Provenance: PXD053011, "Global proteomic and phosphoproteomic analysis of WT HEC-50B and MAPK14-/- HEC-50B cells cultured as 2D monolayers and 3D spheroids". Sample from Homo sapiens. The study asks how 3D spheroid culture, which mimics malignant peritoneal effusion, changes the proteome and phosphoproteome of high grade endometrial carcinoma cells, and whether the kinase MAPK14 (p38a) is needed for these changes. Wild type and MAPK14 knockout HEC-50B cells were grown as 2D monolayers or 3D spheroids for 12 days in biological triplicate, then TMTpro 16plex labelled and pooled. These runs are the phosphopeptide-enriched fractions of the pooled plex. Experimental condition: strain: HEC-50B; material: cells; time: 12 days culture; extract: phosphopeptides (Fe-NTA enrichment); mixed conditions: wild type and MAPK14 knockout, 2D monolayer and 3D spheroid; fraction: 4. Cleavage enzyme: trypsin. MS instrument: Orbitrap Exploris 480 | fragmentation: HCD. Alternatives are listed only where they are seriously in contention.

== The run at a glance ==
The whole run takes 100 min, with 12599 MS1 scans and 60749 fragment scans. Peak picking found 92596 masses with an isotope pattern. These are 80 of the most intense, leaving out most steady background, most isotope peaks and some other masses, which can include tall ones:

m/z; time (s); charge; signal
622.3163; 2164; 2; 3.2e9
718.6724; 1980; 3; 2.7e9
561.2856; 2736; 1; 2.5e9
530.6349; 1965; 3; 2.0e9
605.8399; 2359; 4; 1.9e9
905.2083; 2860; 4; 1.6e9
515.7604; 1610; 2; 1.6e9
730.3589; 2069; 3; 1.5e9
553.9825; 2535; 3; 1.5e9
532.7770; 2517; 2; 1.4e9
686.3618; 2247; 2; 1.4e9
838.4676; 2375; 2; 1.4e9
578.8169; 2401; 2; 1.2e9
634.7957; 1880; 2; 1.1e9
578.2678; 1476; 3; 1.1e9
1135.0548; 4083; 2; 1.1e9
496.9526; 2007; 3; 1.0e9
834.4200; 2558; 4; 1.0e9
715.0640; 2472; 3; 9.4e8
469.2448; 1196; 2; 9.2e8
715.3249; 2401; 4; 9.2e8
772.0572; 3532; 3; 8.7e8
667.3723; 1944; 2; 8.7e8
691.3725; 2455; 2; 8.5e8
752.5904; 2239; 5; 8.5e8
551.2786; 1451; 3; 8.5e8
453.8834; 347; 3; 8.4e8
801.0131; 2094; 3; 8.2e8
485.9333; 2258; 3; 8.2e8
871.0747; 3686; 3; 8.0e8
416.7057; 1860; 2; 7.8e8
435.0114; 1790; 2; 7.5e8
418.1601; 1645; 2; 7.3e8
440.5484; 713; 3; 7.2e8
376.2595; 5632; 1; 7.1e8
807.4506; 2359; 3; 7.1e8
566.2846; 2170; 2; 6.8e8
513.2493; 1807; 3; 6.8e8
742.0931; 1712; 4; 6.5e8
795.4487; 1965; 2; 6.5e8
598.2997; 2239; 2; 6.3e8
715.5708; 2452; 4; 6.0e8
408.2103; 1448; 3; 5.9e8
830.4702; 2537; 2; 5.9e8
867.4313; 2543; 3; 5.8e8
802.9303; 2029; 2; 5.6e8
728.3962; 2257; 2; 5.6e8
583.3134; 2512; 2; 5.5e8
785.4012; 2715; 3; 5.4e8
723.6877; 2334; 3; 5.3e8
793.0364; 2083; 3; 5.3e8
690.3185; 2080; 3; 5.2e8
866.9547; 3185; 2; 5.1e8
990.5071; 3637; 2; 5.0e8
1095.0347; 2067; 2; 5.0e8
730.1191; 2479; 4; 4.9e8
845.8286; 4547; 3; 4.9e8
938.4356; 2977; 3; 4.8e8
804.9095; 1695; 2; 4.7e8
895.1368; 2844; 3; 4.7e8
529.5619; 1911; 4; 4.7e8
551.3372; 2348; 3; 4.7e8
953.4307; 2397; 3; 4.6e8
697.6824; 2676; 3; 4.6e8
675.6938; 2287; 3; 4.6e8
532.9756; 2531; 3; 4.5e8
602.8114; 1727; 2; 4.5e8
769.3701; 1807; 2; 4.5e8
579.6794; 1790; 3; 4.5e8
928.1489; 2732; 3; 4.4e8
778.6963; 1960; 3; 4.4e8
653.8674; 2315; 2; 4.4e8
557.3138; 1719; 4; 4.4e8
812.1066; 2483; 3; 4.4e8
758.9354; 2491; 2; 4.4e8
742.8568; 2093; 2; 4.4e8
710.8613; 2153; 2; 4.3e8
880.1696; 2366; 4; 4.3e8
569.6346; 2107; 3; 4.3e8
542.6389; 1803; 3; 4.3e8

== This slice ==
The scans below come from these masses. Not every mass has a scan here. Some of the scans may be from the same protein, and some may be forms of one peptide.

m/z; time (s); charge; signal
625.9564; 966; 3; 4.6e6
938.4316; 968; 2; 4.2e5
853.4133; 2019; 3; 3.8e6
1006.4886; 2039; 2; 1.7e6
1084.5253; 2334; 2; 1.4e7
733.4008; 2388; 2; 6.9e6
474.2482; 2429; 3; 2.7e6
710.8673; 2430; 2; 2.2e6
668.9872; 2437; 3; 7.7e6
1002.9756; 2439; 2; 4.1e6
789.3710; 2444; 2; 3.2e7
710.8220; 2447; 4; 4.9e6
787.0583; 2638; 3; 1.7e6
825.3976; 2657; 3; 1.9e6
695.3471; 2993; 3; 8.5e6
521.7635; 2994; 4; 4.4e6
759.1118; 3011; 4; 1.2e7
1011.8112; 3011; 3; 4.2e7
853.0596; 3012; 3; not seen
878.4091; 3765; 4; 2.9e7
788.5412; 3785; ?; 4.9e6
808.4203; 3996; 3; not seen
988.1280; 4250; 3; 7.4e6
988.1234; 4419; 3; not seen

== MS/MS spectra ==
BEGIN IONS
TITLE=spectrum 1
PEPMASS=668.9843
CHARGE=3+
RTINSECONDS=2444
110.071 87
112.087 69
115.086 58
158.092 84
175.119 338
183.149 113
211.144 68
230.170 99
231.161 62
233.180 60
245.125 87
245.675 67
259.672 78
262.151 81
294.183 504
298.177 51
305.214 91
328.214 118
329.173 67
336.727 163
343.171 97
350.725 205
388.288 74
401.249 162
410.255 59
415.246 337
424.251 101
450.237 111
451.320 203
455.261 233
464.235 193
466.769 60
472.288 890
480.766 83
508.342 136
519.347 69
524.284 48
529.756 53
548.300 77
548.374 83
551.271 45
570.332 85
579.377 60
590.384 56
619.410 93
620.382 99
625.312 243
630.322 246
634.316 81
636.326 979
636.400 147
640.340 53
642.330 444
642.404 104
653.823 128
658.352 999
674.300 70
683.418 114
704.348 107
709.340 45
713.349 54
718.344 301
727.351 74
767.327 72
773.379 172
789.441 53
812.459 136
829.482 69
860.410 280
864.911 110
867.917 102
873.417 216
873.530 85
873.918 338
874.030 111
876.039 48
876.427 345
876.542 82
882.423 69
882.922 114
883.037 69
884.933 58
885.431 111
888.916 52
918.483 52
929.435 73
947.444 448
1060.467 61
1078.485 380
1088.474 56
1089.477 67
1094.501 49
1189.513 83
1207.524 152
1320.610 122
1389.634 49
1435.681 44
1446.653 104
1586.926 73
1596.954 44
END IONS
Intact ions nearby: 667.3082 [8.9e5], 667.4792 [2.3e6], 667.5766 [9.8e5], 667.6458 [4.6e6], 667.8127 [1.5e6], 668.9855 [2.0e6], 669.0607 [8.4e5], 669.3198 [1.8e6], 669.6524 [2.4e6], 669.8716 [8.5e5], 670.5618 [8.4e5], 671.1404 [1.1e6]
Top candidate: [+304.2071]-RGS[+79.9663]LEMSSDGEPLSR
Estimated confidence: very strong
Runners-up: -
From: Zinc finger protein AEBP2 (AEBP2, Q6ZN18)
Fragment matches: 658.35 = y6, 636.33 = prec-H3PO4+++, 472.29 = y4, 294.18 = b3-H3PO4++, 947.44 = y9, 1078.49 = y10, 175.12 = y1, 415.25 = b5-H3PO4++, 718.34 = b11-H3PO4++, 860.41 = y8, 625.31 = b9-H3PO4++, 455.26 = y4-NH3, 350.73 = b4-H3PO4++, 464.24 = b5++, 773.38 = y7, 1207.52 = y11, 653.82 = b10-H3PO4++, 1320.61 = y12, 183.15 = int PL-CO, 1446.65 = y14-H3PO4, 343.17 = b3++, 305.21 = cleaved tag, 245.13 = y2-NH3, 158.09 = y1-NH3, 480.77 = b6-H3PO4++, 1189.51 = y11-H2O, 262.15 = y2, 259.67 = b2++, 929.44 = y9-H2O, 767.33 = b11++, 674.30 = b9++, 829.48 = b5-H3PO4, 112.09 = immonium R-NH3, 211.14 = int PL, 231.16 = b1++, 1060.47 = y10-H2O, 640.34 = y6-H2O, 529.76 = b6++, 298.18 = int PLS, 1389.63 = y13-H3PO4, 524.28 = b7-H3PO4++, 1435.68 = b11-H3PO4

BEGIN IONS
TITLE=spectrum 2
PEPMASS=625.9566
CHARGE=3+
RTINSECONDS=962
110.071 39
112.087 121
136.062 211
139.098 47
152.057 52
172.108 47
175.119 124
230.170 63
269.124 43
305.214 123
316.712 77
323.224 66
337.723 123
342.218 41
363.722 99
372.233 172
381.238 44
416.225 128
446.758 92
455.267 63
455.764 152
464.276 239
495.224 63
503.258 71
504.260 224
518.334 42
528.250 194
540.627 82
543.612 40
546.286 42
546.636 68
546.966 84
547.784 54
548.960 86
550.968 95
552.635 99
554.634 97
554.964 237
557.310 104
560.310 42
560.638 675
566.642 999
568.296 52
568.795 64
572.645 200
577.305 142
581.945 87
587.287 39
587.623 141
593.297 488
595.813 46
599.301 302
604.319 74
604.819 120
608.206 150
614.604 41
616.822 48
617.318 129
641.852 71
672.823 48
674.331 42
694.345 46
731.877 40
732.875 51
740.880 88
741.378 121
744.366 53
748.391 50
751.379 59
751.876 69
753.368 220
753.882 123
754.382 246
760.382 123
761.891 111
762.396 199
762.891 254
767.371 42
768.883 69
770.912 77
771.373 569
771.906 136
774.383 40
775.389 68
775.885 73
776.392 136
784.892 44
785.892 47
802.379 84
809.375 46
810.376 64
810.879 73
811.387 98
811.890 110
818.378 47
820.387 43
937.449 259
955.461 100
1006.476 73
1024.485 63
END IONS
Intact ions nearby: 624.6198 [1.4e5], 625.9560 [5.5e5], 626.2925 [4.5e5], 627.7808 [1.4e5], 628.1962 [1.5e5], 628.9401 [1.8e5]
Top candidate: [+304.2071]-GRRS[+79.9663]PS[+79.9663]PGNSPSGR
Estimated confidence: very strong
Runners-up: -
From: Mitogen-activated protein kinase kinase kinase 1 (MAP3K1, Q13233)
Fragment matches: 771.37 = y8, 593.30 = prec-H3PO4+++, 937.45 = y10-H3PO4, 504.26 = b6-H3PO4++, 753.37 = y8-H2O, 372.23 = b4-H3PO4++, 416.23 = y4, 175.12 = y1, 337.72 = b3++, 305.21 = cleaved tag, 112.09 = immonium R-NH3, 802.38 = b13-H3PO4++, 503.26 = y5, 269.12 = int PGN, 518.33 = b2

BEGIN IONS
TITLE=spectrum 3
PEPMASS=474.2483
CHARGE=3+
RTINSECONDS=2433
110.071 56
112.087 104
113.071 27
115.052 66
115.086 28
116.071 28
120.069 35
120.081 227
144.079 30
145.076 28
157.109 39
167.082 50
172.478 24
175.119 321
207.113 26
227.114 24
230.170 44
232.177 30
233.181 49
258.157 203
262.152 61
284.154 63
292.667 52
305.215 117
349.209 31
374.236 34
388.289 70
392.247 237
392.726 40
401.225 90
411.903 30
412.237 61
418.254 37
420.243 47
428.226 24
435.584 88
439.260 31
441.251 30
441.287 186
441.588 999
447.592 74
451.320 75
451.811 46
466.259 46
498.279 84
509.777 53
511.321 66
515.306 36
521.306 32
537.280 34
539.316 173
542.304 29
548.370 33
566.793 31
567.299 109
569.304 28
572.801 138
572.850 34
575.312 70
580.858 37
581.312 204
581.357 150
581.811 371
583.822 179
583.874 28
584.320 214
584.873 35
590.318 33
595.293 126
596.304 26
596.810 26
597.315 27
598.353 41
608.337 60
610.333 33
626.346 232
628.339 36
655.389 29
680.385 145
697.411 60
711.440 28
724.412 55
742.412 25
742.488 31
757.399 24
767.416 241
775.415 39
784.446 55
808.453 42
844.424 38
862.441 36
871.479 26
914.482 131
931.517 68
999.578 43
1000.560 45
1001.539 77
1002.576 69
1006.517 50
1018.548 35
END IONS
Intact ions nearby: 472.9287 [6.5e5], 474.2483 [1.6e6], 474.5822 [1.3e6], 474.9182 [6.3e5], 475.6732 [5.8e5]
Top candidate: [+304.2071]-SFSIS[+79.9663]PSRR
Estimated confidence: very strong
Runners-up: -
From: Protein SON (SON, P18583)
Fragment matches: 441.59 = prec-H3PO4+++, 175.12 = y1, 392.25 = b1, 626.35 = b3, 120.08 = immonium F, 258.16 = y4++, 539.32 = b2, 305.22 = cleaved tag, 112.09 = immonium R-NH3, 401.23 = y3-NH3, 498.28 = y4-NH3, 931.52 = y8-H3PO4, 511.32 = a2, 697.41 = y6-H3PO4, 608.34 = b3-H2O, 784.45 = y7-H3PO4, 292.67 = y5-H3PO4++, 466.26 = y8-H3PO4++, 808.45 = b5-H3PO4, 598.35 = a3, 392.73 = y7-H3PO4++, 157.11 = y1-H2O, 418.25 = y3, 515.31 = y4, 521.31 = b2-H2O, 349.21 = y6-H3PO4++

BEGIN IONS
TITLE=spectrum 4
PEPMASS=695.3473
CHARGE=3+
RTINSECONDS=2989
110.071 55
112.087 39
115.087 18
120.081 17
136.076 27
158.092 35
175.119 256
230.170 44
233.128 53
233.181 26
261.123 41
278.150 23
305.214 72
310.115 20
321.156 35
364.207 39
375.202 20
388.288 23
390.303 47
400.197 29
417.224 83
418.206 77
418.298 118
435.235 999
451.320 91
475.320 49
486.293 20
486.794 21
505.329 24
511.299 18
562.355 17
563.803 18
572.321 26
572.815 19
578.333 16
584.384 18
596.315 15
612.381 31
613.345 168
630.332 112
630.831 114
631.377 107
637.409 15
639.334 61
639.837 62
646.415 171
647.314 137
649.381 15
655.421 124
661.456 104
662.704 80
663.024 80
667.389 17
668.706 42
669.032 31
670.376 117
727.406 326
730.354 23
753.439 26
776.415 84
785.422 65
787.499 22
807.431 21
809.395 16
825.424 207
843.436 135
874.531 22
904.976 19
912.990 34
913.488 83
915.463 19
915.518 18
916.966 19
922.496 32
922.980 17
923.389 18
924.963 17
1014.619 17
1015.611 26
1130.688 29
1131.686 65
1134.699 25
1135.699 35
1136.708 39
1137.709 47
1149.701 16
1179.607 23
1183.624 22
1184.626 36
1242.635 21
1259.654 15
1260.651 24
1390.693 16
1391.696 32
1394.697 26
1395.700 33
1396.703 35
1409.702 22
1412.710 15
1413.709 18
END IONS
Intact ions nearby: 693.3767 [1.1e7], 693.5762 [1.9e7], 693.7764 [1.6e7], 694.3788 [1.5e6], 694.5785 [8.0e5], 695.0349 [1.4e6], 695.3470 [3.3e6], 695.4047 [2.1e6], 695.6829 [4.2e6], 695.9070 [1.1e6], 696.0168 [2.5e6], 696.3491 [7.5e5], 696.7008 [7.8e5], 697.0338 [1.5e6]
Top candidate: [+304.2071]-LGHDPYRLT[+79.9663]PDPYR
Estimated confidence: very strong
Runners-up: -
From: Protein SON (SON, P18583)
Fragment matches: 435.24 = y3, 727.41 = b4, 175.12 = y1, 647.31 = y5, 843.44 = y7-H3PO4, 418.30 = b1, 670.38 = b9-H3PO4++, 630.83 = y10-H3PO4++ 13C, 630.33 = y10-H3PO4++, 776.42 = b11-H3PO4++, 417.22 = y3-H2O, 418.21 = y3-NH3, 305.21 = cleaved tag, 110.07 = immonium H, 233.13 = int PY-CO, 475.32 = b2, 390.30 = a1, 261.12 = int PY, 112.09 = immonium R-NH3, 364.21 = b4++, 158.09 = y1-NH3, 321.16 = y2-NH3, 612.38 = b3, 136.08 = immonium Y, 572.32 = b7++, 730.35 = y6-H3PO4, 310.12 = int GHD, 584.38 = a3, 563.80 = b7-NH3++, 1259.65 = y10-H3PO4

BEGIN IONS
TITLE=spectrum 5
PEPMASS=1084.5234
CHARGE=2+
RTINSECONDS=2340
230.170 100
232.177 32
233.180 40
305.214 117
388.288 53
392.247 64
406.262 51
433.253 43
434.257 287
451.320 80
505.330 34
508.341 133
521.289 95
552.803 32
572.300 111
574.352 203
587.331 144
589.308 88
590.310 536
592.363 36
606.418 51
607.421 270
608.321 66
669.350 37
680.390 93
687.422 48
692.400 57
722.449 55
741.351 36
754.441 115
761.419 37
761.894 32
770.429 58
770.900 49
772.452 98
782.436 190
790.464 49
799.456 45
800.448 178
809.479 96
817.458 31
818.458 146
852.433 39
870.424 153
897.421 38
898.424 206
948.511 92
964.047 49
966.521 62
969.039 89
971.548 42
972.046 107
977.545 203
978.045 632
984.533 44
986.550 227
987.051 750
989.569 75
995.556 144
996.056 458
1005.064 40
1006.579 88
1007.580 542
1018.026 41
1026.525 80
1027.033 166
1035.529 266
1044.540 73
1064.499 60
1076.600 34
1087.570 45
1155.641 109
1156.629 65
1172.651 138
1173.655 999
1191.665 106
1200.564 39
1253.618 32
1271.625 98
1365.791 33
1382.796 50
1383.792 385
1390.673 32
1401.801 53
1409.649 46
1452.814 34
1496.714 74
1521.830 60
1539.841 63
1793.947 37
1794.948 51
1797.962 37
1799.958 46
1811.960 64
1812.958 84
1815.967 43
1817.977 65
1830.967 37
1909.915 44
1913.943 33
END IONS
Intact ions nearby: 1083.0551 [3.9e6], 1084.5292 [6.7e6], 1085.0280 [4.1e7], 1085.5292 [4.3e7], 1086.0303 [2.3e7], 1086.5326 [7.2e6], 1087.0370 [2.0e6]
Top candidate: [+304.2071]-SLS[+79.9663]PGAASSSSGDGDGK[+304.2071]
Estimated confidence: strong
Runners-up: -
From: Zinc finger protein AEBP2 (AEBP2, Q6ZN18)
Fragment matches: 1035.53 = prec-H3PO4++, 574.35 = b3-H3PO4, 508.34 = y2, 305.21 = cleaved tag, 680.39 = y4, 451.32 = y1, 1496.71 = y14, 392.25 = b1, 799.46 = b6-H3PO4, 1200.56 = y10, 852.43 = y6, 505.33 = b2, 1390.67 = b13-H3PO4

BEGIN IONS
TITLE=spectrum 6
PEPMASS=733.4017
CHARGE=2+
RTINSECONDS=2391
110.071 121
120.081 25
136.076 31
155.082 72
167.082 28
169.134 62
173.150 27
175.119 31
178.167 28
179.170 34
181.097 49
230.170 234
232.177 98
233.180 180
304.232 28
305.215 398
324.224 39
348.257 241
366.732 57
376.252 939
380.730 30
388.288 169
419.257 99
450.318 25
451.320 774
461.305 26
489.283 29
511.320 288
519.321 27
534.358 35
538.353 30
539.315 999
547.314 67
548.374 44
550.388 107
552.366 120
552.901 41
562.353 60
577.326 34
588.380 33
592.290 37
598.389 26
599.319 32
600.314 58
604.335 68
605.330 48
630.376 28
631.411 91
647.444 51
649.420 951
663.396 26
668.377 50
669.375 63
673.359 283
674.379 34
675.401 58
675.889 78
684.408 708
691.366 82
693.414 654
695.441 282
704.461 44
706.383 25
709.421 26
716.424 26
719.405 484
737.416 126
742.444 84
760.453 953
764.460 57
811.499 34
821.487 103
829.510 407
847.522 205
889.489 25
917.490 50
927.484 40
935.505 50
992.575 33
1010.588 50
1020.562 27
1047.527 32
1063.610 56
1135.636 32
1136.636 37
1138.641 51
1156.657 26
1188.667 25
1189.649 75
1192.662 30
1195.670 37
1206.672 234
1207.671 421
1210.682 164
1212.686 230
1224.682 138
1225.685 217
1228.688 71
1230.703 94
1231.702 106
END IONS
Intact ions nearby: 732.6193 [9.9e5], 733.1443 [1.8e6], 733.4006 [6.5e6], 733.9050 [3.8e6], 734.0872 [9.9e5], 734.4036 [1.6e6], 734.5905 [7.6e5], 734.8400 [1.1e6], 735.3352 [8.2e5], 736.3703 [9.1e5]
Top candidate: [+304.2071]-AYPT[+79.9663]PTK[+304.2071]
Estimated confidence: very strong
Runners-up: -
From: Oxysterol-binding protein-related protein 8 (OSBPL8, Q9BZF1)
Fragment matches: 539.32 = b2, 649.42 = y3, 376.25 = b1, 451.32 = y1, 684.41 = prec-H3PO4++, 719.41 = b4-H3PO4, 829.51 = y5-H3PO4, 305.22 = cleaved tag, 511.32 = a2, 348.26 = a1, 552.37 = y2, 631.41 = y3-H2O, 366.73 = y4-H3PO4++, 927.48 = y5, 534.36 = y2-H2O, 992.58 = y6-H3PO4, 136.08 = immonium Y

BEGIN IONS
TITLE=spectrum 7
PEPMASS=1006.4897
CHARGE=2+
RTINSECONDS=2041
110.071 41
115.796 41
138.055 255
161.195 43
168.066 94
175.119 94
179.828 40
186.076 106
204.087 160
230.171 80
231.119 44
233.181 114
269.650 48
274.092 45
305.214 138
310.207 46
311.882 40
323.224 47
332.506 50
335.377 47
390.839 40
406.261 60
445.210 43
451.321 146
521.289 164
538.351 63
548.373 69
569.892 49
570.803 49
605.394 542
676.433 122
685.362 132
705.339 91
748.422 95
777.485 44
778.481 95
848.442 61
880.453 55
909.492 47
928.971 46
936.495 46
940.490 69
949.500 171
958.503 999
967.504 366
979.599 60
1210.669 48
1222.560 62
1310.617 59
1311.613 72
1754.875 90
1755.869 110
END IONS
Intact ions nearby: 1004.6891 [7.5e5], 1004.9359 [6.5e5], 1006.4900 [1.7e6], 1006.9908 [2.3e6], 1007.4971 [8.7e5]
Top candidate: [+304.2071]-TDS[+79.9663]DTTTETAPGK[+304.2071]
Estimated confidence: moderate
Runners-up: [+304.2071]-TDSDT[+79.9663]TTETAPGK[+304.2071] (very weak); [+304.2071]-TDSDTT[+79.9663]TETAPGK[+304.2071] (very weak)
The peaks do not settle the modification site.
From: Histamine H1 receptor (HRH1, P35367)
Fragment matches under the best match: 605.39 = y3, 521.29 = b2, 451.32 = y1, 305.21 = cleaved tag, 676.43 = y4, 705.34 = b4-H3PO4, 406.26 = b1, 777.49 = y5

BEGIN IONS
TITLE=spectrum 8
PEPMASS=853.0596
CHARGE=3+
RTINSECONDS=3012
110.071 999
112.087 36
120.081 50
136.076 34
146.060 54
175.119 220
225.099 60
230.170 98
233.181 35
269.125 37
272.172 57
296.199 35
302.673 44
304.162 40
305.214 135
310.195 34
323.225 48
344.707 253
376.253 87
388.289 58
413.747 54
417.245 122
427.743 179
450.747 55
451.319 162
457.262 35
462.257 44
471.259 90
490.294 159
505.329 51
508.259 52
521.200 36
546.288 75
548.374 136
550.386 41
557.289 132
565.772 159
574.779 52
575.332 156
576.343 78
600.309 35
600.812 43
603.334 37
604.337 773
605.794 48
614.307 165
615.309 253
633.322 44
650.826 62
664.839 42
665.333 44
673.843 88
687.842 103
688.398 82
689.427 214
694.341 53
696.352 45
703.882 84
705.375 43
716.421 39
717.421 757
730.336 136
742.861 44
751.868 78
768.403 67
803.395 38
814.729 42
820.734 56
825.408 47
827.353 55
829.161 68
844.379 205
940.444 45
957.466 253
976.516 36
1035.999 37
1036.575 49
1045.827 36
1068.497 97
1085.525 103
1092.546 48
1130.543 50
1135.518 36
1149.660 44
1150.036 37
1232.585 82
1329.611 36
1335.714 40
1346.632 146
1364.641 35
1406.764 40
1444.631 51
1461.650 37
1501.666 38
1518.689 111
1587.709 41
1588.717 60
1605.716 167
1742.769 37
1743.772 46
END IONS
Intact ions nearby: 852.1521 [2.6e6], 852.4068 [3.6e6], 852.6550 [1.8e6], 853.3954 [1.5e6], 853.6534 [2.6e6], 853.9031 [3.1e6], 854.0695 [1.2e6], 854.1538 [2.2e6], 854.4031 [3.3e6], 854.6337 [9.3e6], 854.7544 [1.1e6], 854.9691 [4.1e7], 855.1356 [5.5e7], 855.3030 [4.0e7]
Top candidate: [+304.2071]-ANNLHSGDNFQLNDS[+79.9663]EIER
Estimated confidence: very strong
Runners-up: -
From: Oxysterol-binding protein-related protein 8 (OSBPL8, Q9BZF1)
Fragment matches: 110.07 = immonium H, 604.34 = b3, 717.42 = b4, 615.31 = y5-H3PO4, 957.47 = y8-H3PO4, 175.12 = y1, 689.43 = a4, 844.38 = y7-H3PO4, 427.74 = b5++, 1605.72 = y14-H3PO4, 614.31 = b9++, 490.29 = b2, 1346.63 = y11-H3PO4, 730.34 = y6-H3PO4, 305.21 = cleaved tag, 557.29 = b8++, 417.25 = y3, 1518.69 = y13-H3PO4, 687.84 = b10++, 1085.53 = y9-H3PO4, 471.26 = b6++, 376.25 = b1, 1232.59 = y10-H3PO4, 751.87 = b11++, 576.34 = a3, 546.29 = y4, 225.10 = int HS, 120.08 = immonium F, 605.79 = b9-NH3++, 1743.77 = y15-H3PO4 13C, 742.86 = b11-H2O++, 462.26 = b6-H2O++, 304.16 = y2, 1742.77 = y15-H3PO4, 1461.65 = y12-H3PO4, 112.09 = immonium R-NH3

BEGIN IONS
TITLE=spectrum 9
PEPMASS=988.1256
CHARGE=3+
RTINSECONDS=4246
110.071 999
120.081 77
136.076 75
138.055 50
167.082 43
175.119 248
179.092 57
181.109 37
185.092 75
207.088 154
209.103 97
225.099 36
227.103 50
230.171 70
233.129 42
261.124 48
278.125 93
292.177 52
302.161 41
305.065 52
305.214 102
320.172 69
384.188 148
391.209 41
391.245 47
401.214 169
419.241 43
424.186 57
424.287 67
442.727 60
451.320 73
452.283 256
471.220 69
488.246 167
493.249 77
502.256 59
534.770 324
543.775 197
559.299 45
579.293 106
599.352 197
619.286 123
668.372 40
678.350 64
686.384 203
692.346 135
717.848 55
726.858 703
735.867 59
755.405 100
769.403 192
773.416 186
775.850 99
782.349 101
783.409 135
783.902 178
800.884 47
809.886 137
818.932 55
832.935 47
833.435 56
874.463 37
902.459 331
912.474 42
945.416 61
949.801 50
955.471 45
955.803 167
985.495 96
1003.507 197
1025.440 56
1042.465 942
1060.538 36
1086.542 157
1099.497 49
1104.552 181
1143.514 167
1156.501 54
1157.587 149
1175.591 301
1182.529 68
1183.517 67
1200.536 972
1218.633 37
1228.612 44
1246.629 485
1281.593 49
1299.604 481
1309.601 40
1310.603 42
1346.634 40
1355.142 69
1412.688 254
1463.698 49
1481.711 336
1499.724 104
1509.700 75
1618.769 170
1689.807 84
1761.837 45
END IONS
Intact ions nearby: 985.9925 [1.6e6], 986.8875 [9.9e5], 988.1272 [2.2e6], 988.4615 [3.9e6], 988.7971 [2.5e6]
Top candidate: [+304.2071]-FFSSETTAAHS[+79.9663]LVGTPYYMSPER
Estimated confidence: very strong
Runners-up: -
From: Serine/threonine-protein kinase Nek6 (NEK6, Q9HC98)
Fragment matches: 110.07 = immonium H, 1200.54 = y10, 1042.47 = y8, 726.86 = b11-H3PO4++, 1246.63 = b9, 1299.60 = y11, 1481.71 = y13-H3PO4, 902.46 = b5, 1175.59 = b8, 452.28 = b1, 1412.69 = y12, 175.12 = y1, 686.38 = b3, 1003.51 = b6, 599.35 = b2, 773.42 = b4, 1104.55 = b7, 1618.77 = y14-H3PO4, 401.21 = y3, 488.25 = y4, 1143.51 = y9, 1086.54 = b7-H2O, 1157.59 = b8-H2O, 384.19 = y3-NH3, 809.89 = y14-H3PO4++, 692.35 = b10++, 619.29 = y5, 305.21 = cleaved tag, 782.35 = y6, 755.41 = b4-H2O, 775.85 = b11++, 209.10 = int AH, 985.50 = b6-H2O, 1689.81 = y15-H3PO4, 120.08 = immonium F, 136.08 = immonium Y, 185.09 = int SP, 471.22 = y4-NH3, 424.29 = a1, 1183.52 = y10-NH3, 945.42 = y7, 424.19 = int PYY, 833.44 = b13-H3PO4++ 13C, 1025.44 = y8-NH3, 305.07 = int HS[+79.9663], 227.10 = int PE, 1281.59 = b20++, 261.12 = int PY, 832.94 = b13-H3PO4++, 955.47 = prec-H3PO4+++, 1228.61 = b9-H2O, 167.08 = int SP-H2O, 233.13 = int PY-CO, 668.37 = b3-H2O, 1218.63 = a9, 181.11 = int AH-CO, 874.46 = a5

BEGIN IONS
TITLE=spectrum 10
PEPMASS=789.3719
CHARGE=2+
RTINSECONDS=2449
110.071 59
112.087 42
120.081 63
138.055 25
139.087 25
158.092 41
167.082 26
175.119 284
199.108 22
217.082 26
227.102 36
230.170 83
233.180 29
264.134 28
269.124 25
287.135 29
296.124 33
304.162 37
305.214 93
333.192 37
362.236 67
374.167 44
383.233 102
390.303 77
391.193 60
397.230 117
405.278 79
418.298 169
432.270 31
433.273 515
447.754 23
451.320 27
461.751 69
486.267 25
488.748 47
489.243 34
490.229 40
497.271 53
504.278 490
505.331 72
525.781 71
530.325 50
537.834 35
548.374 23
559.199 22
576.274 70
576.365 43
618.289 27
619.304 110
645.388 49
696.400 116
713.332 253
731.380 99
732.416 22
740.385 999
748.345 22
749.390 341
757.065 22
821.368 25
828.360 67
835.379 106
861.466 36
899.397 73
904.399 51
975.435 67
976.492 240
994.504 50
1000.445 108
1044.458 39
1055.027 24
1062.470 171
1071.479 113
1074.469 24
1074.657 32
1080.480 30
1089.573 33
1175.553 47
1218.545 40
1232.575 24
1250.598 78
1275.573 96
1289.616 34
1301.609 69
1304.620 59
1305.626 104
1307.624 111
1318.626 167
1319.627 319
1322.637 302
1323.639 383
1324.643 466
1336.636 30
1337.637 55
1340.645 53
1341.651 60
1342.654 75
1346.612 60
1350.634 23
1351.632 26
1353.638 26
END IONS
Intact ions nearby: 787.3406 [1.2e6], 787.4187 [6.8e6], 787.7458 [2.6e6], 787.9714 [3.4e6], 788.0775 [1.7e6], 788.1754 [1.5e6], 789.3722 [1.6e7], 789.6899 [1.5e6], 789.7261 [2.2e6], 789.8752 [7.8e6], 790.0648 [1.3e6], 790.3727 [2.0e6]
Top candidate: [+304.2071]-LSAS[+79.9663]SEDISER
Estimated confidence: very strong
Runners-up: -
From: Mitogen-activated protein kinase kinase kinase 1 (MAP3K1, Q13233)
Fragment matches: 740.39 = prec-H3PO4++, 504.28 = y4, 175.12 = y1, 976.49 = b7-H3PO4, 1062.47 = y10-H3PO4, 418.30 = b1, 619.30 = y5, 835.38 = y7, 305.21 = cleaved tag, 390.30 = a1, 505.33 = b2, 975.44 = y9-H3PO4, 391.19 = y3, 904.40 = y8-H3PO4, 645.39 = b4-H3PO4, 374.17 = y3-NH3, 576.37 = b3, 112.09 = immonium R-NH3, 158.09 = y1-NH3, 304.16 = y2, 861.47 = b6-H3PO4, 1089.57 = b8-H3PO4, 287.14 = y2-NH3, 486.27 = y4-H2O, 1074.47 = b7, 548.37 = a3, 732.42 = b5-H3PO4, 748.35 = y6

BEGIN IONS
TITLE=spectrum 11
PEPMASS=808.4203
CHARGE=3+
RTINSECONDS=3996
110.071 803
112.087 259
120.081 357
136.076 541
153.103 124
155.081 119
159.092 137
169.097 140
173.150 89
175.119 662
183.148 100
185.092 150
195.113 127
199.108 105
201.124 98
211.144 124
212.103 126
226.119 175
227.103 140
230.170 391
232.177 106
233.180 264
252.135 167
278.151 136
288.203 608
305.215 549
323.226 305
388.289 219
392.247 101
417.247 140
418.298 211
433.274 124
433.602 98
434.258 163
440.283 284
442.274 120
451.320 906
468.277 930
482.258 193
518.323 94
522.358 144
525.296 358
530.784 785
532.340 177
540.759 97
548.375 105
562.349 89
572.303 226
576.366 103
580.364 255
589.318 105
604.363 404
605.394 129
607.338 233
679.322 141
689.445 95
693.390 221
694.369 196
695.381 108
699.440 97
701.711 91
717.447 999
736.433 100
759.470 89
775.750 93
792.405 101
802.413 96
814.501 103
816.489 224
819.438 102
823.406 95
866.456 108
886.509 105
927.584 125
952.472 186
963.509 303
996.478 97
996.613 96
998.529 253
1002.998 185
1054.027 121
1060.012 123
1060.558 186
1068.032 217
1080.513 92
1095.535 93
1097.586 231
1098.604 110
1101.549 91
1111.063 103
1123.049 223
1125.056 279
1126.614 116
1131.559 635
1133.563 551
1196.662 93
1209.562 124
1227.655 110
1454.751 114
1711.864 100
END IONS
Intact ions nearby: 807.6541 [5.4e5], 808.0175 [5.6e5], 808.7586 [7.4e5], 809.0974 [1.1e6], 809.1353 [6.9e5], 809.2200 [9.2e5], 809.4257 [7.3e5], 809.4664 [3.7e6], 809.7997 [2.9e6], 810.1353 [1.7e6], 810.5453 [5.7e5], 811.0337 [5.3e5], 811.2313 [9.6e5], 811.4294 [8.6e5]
Top candidate: [+304.2071]-NTSSEQEEVVEALREEIR picked at isotope +1
Estimated confidence: very strong
Runners-up: -
From: Mitogen-activated protein kinase kinase kinase 1 (MAP3K1, Q13233)
Fragment matches: 175.12 = y1, 288.20 = y2, 305.22 = cleaved tag, 112.09 = immonium R-NH3, 998.53 = y8-NH3, 607.34 = b3, 1097.59 = y9-NH3, 1068.03 = b16++, 694.37 = b4, 417.25 = y3, 1209.56 = b8, 1454.75 = y12-NH3, 886.51 = y7, 1711.86 = y14-NH3, 802.41 = prec-NH3+++, 823.41 = b5, 1196.66 = y10-NH3, 1080.51 = b7

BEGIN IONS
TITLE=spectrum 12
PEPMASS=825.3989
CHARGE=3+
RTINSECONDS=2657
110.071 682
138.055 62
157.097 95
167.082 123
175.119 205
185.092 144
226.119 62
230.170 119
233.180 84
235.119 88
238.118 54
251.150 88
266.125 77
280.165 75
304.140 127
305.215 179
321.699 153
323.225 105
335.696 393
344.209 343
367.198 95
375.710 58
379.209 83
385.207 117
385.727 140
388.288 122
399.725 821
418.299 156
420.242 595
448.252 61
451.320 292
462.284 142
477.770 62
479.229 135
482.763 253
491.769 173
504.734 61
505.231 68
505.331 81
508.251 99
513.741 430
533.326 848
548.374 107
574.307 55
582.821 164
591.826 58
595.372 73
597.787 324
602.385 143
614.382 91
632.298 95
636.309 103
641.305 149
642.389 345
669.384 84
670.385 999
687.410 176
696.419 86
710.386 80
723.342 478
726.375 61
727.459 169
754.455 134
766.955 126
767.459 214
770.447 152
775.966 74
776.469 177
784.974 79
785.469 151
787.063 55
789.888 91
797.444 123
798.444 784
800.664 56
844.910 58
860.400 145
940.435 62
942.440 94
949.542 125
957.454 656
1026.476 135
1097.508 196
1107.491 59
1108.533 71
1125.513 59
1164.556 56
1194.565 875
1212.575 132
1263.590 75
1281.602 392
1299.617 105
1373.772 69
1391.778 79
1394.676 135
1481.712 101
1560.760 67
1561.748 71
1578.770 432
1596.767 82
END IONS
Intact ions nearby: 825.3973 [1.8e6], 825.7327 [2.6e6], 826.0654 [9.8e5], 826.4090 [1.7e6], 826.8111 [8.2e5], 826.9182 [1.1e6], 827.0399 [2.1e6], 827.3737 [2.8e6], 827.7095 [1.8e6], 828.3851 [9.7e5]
Top candidate: [+304.2071]-DLHQPSLSPAS[+79.9663]PHSQGFER
Estimated confidence: very strong
Runners-up: -
From: Oxysterol-binding protein-related protein 8 (OSBPL8, Q9BZF1)
Fragment matches: 670.39 = b3, 1194.57 = y11-H3PO4, 533.33 = b2, 399.73 = b4++, 798.44 = b4, 110.07 = immonium H, 957.45 = y8, 420.24 = b1, 723.34 = y6, 1578.77 = y15-H3PO4, 513.74 = y9-H3PO4++, 335.70 = b3++, 1281.60 = y12-H3PO4, 642.39 = a3, 597.79 = y11-H3PO4++, 482.76 = b6-H2O++, 175.12 = y1, 1097.51 = y10-H3PO4, 305.22 = cleaved tag, 491.77 = b6++, 582.82 = b8-H2O++, 770.45 = a4, 641.31 = y12-H3PO4++, 860.40 = y7, 185.09 = int PS, 479.23 = y8++, 1394.68 = y13-H3PO4, 1026.48 = y9-H3PO4, 167.08 = int PS-H2O, 385.21 = int PSLS, 636.31 = y5, 1481.71 = y14-H3PO4, 508.25 = y4, 157.10 = int PS-CO, 789.89 = y15-H3PO4++, 235.12 = int PH, 251.15 = int LH, 379.21 = int LHQ, 1596.77 = b12-H2O, 505.33 = a2, 710.39 = b11-H3PO4++, 266.13 = int HQ, 226.12 = y3++, 940.44 = y8-NH3, 448.25 = b5++, 591.83 = b8++

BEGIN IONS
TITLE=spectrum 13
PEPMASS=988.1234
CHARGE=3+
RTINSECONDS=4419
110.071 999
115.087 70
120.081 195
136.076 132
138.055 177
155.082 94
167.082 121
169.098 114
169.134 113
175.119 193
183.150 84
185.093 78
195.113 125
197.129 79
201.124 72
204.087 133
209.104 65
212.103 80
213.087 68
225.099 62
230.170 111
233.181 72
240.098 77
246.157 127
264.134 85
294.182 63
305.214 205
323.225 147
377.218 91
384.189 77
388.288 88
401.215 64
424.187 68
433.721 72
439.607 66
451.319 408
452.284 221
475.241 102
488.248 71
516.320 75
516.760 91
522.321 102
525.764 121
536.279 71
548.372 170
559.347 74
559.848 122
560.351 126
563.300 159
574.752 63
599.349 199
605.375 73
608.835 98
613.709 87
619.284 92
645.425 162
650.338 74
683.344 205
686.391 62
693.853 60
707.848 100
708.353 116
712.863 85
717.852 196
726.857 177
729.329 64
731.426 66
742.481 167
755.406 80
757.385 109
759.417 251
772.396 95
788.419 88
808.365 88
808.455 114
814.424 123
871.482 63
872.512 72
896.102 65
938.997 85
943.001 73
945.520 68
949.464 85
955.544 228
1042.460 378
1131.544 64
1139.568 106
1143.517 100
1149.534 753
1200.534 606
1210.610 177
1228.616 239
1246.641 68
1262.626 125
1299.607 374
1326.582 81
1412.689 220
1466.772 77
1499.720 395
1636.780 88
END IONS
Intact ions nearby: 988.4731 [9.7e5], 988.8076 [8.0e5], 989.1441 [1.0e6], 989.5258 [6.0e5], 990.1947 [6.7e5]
The same precursor as scan 9, but 3 min later. A modification may sit on another residue here, which would move the fragments between the two sites. Shared peaks include that scan's y3, y4, y5, y8, y9, y10, y11 and y12.
Top candidate: [+304.2071]-FFSS[+79.9663]ETTAAHSLVGTPYYMSPER
Estimated confidence: moderate
Runners-up: [+304.2071]-FFSSET[+79.9663]TAAHSLVGTPYYMSPER (very weak); [+304.2071]-FFS[+79.9663]SETTAAHSLVGTPYYMSPER (very weak); [+304.2071]-FFSSETT[+79.9663]AAHSLVGTPYYMSPER (very weak)
The peaks do not settle the modification site.
From: Serine/threonine-protein kinase Nek6 (NEK6, Q9HC98)
Fragment matches under the best match: 110.07 = immonium H, 1200.53 = y10, 1499.72 = y13, 1042.46 = y8, 1299.61 = y11, 1228.62 = b9-H3PO4, 452.28 = b1, 1412.69 = y12, 305.21 = cleaved tag, 683.34 = b10-H3PO4++, 599.35 = b2, 120.08 = immonium F, 175.12 = y1, 726.86 = b11-H3PO4++, 136.08 = immonium Y, 1143.52 = y9, 619.28 = y5, 1636.78 = y14, 1326.58 = b9, 755.41 = b4-H3PO4, 384.19 = y3-NH3, 488.25 = y4, 424.19 = int PYY, 401.22 = y3, 686.39 = b3

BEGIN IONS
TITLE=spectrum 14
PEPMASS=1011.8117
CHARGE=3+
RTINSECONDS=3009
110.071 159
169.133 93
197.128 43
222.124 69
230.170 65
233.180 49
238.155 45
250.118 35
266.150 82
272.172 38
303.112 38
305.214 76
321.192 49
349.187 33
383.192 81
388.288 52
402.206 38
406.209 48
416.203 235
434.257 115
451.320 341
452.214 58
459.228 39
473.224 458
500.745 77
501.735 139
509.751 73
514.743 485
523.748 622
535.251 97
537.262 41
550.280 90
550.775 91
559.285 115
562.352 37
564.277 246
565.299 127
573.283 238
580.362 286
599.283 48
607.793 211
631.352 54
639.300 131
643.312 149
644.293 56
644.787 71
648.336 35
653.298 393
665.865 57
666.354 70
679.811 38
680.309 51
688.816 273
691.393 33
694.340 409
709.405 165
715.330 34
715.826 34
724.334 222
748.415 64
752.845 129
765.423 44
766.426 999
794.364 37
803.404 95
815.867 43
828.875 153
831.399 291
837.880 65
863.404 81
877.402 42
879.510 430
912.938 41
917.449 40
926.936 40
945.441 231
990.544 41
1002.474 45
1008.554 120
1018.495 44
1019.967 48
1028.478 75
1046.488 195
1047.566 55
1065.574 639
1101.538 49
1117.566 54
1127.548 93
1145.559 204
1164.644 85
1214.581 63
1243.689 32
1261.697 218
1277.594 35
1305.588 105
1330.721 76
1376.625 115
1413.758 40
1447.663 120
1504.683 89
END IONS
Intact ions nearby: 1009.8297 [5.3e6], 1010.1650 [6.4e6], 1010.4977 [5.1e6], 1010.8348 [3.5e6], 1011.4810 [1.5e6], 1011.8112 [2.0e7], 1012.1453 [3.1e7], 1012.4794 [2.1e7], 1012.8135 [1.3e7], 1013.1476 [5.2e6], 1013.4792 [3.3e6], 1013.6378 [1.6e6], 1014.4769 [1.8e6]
Top candidate: [+304.2071]-EMEHNTVC[+57.0215]AAGTS[+79.9663]PVGEIGEEK[+304.2071]
Estimated confidence: strong
Runners-up: [+304.2071]-EMEHNTVC[+57.0215]AAGT[+79.9663]SPVGEIGEEK[+304.2071] (very weak)
The peaks do not settle the modification site.
From: Protein SON (SON, P18583)
Fragment matches under the best match: 766.43 = y4, 1065.57 = y7, 523.75 = b6++, 514.74 = b6-H2O++, 473.22 = b5++, 879.51 = y5, 694.34 = b3, 653.30 = b8++, 451.32 = y1, 831.40 = b4, 580.36 = y2, 688.82 = b9++, 564.28 = b7-H2O++, 573.28 = b7++, 416.20 = b4++, 945.44 = b5, 724.33 = b10++, 1261.70 = y9, 1145.56 = b7, 1046.49 = b6, 709.41 = y3, 110.07 = immonium H, 752.85 = b11++, 565.30 = b2, 1008.55 = y6, 1447.66 = b10, 1376.63 = b9, 434.26 = b1, 1305.59 = b8, 803.40 = a4, 1127.55 = b7-H2O, 169.13 = int PV-CO, 1504.68 = b11, 1164.64 = y8, 383.19 = int PVGE, 305.21 = cleaved tag, 1330.72 = y10-H3PO4, 1028.48 = b6-H2O, 644.79 = b8-NH3++, 837.88 = b13-H3PO4++, 748.42 = y4-H2O, 665.87 = y10-H3PO4++, 644.29 = b8-H2O++, 1047.57 = y7-H2O, 1117.57 = a7, 631.35 = y9++, 680.31 = b9-NH3++, 1018.50 = a6, 197.13 = int PV, 990.54 = y6-H2O, 917.45 = a5, 679.81 = b9-H2O++, 303.11 = int C[+57.0215]AA, 794.36 = b12-H2O++, 562.35 = y2-H2O, 1277.59 = a8, 715.83 = b10-NH3++, 715.33 = b10-H2O++, 691.39 = y3-H2O, 1243.69 = y9-H2O

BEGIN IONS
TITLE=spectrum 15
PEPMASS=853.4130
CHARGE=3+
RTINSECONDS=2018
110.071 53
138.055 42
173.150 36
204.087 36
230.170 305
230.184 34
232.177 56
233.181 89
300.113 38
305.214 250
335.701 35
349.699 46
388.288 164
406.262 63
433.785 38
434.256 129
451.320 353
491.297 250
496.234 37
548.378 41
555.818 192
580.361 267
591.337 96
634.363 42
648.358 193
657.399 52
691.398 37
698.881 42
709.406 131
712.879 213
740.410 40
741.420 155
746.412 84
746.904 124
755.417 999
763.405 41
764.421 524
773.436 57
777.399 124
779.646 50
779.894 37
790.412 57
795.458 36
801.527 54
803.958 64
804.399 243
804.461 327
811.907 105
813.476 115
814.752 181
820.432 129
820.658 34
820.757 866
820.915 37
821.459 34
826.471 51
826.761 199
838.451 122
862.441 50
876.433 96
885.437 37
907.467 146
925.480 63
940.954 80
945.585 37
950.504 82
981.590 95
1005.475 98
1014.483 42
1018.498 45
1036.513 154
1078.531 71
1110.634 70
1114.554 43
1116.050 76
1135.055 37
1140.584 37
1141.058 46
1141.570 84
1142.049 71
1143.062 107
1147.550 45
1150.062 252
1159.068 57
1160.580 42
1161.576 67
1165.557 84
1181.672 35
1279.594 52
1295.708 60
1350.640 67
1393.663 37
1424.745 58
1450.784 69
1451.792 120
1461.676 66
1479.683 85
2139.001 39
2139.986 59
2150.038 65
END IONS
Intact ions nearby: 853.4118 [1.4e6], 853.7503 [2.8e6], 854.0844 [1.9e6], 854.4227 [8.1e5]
Top candidate: [+304.2071]-EK[+304.2071]DEANEES[+79.9663]EEEK[+304.2071]
Estimated confidence: very strong
Runners-up: -
From: Protein FAM161A (FAM161A, Q3B820)
Fragment matches: 820.76 = prec-H3PO4+++, 451.32 = y1, 580.36 = y2, 305.21 = cleaved tag, 491.30 = b3++, 712.88 = b7++, 648.36 = b6++, 555.82 = b4++, 1036.51 = y6-H3PO4, 907.47 = y5-H3PO4, 709.41 = y3, 820.43 = y4-H2O, 434.26 = b1, 777.40 = b8++, 838.45 = y4, 811.91 = b9-H3PO4++, 1005.48 = b12-H3PO4++, 876.43 = b10-H3PO4++, 591.34 = b5++, 981.59 = b3, 1479.68 = y10-H3PO4, 1165.56 = y7-H3PO4, 940.95 = b11-H3PO4++, 1110.63 = b4, 1350.64 = y9-H3PO4, 406.26 = a1, 1295.71 = b6, 1424.75 = b7, 1279.59 = y8-H3PO4, 433.79 = b2++, 691.40 = y3-H2O, 1181.67 = b5

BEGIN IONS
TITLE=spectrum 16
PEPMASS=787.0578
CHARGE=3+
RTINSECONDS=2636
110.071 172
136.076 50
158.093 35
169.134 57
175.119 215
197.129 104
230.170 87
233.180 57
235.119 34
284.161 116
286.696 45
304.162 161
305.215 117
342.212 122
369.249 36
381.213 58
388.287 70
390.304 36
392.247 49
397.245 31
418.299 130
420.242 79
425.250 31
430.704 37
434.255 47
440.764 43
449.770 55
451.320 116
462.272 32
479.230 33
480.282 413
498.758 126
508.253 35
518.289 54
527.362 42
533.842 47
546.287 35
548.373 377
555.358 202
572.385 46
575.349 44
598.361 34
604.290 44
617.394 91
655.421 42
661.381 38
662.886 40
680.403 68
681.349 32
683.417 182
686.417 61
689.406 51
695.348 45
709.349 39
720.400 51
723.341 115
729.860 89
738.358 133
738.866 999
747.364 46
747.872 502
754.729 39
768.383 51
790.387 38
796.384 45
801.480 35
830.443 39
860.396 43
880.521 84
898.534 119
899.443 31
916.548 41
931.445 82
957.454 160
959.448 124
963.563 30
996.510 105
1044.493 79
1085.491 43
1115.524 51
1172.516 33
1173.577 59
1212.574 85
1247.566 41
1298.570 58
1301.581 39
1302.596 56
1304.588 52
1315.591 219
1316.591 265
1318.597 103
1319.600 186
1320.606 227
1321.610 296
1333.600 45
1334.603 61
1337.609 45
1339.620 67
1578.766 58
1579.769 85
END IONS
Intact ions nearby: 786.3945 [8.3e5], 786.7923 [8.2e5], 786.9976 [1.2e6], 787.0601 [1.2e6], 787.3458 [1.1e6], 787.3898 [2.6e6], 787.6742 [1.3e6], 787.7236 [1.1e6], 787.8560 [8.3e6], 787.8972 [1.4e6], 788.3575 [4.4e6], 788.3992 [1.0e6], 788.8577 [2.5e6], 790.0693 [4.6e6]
Against scan 12, the neutral mass is about 115.02 Da lighter. Recurring here: scan 12's y1, y4, y6, y7, y8 and y8++. Shifted by that mass, divided by the ion's charge: scan 12's b2 to 418.30 (b1 here), b3 to 555.36 (b2 here), b4 to 683.42 (b3 here), b4++ to 342.21 (b3++ here), b6++ to 434.26 (b5++ here).
Top candidate: [+304.2071]-LHQPSLS[+79.9663]PASPHSQGFER
Estimated confidence: moderate
Runners-up: [+304.2071]-LHQPS[+79.9663]LSPASPHSQGFER (very weak)
The peaks do not settle the modification site.
From: Oxysterol-binding protein-related protein 8 (OSBPL8, Q9BZF1)
Fragment matches under the best match: 175.12 = y1, 555.36 = b2, 683.42 = b3, 110.07 = immonium H, 304.16 = y2, 957.45 = y8, 418.30 = b1, 342.21 = b3++, 305.22 = cleaved tag, 723.34 = y6, 1579.77 = y15-H3PO4 13C, 1212.57 = y11, 1044.49 = y9, 1578.77 = y15-H3PO4, 1115.52 = y10, 434.26 = b5++, 860.40 = y7, 527.36 = a2, 655.42 = a3, 430.70 = y7++, 390.30 = a1, 158.09 = y1-NH3, 508.25 = y4, 479.23 = y8++, 425.25 = b5-H2O++, 963.56 = b6-NH3

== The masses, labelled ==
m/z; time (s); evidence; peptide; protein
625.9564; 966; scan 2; [+304.2071]-GRRS[+79.9663]PS[+79.9663]PGNSPSGR; MAP3K1
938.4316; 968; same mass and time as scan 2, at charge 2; [+304.2071]-GRRS[+79.9663]PS[+79.9663]PGNSPSGR; MAP3K1
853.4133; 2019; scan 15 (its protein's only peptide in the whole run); [+304.2071]-EK[+304.2071]DEANEES[+79.9663]EEEK[+304.2071]; FAM161A (rests on one peptide)
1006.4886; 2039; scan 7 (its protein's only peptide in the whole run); [+304.2071]-TDS[+79.9663]DTTTETAPGK[+304.2071] (site uncertain); HRH1 (rests on one peptide)
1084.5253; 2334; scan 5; [+304.2071]-SLS[+79.9663]PGAASSSSGDGDGK[+304.2071]; AEBP2
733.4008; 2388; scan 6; [+304.2071]-AYPT[+79.9663]PTK[+304.2071]; OSBPL8
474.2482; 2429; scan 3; [+304.2071]-SFSIS[+79.9663]PSRR; SON
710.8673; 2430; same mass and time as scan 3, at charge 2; [+304.2071]-SFSIS[+79.9663]PSRR; SON
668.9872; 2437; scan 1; [+304.2071]-RGS[+79.9663]LEMSSDGEPLSR; AEBP2
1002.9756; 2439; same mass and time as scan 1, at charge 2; [+304.2071]-RGS[+79.9663]LEMSSDGEPLSR; AEBP2
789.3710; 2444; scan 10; [+304.2071]-LSAS[+79.9663]SEDISER; MAP3K1
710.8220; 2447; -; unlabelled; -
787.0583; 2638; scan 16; [+304.2071]-LHQPSLS[+79.9663]PASPHSQGFER (site uncertain); OSBPL8
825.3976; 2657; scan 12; [+304.2071]-DLHQPSLSPAS[+79.9663]PHSQGFER; OSBPL8
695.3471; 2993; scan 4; [+304.2071]-LGHDPYRLT[+79.9663]PDPYR; SON
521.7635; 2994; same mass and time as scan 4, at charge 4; [+304.2071]-LGHDPYRLT[+79.9663]PDPYR; SON
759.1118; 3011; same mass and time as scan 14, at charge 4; [+304.2071]-EMEHNTVC[+57.0215]AAGTS[+79.9663]PVGEIGEEK[+304.2071] (site uncertain); SON
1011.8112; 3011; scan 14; [+304.2071]-EMEHNTVC[+57.0215]AAGTS[+79.9663]PVGEIGEEK[+304.2071] (site uncertain); SON
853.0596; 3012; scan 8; [+304.2071]-ANNLHSGDNFQLNDS[+79.9663]EIER; OSBPL8
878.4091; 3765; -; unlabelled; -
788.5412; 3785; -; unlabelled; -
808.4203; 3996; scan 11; [+304.2071]-NTSSEQEEVVEALREEIR picked at isotope +1; MAP3K1
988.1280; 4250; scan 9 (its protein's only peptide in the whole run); [+304.2071]-FFSSETTAAHS[+79.9663]LVGTPYYMSPER; NEK6 (rests on one peptide)
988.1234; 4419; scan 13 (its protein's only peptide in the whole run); [+304.2071]-FFSS[+79.9663]ETTAAHSLVGTPYYMSPER (site uncertain); NEK6 (rests on one peptide)

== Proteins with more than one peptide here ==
- Scans 1 and 5: 2 peptides of Zinc finger protein AEBP2 (AEBP2, Q6ZN18). These scans cover residues 139-155 and 204-218 of its 517 residues.
- Scans 2, 10 and 11: 3 peptides of Mitogen-activated protein kinase kinase kinase 1 (MAP3K1, Q13233). These scans cover residues 247-260, 920-930 and 1279-1296 of its 1512 residues.
- Scans 3, 4 and 14: 3 peptides of Protein SON (SON, P18583). These scans cover residues 951-964, 1544-1565 and 1948-1956 of its 2426 residues.
- Scans 6, 8, 12 and 16: 4 peptides of Oxysterol-binding protein-related protein 8 (OSBPL8, Q9BZF1). These scans cover residues 51-76 and 300-318 of its 889 residues.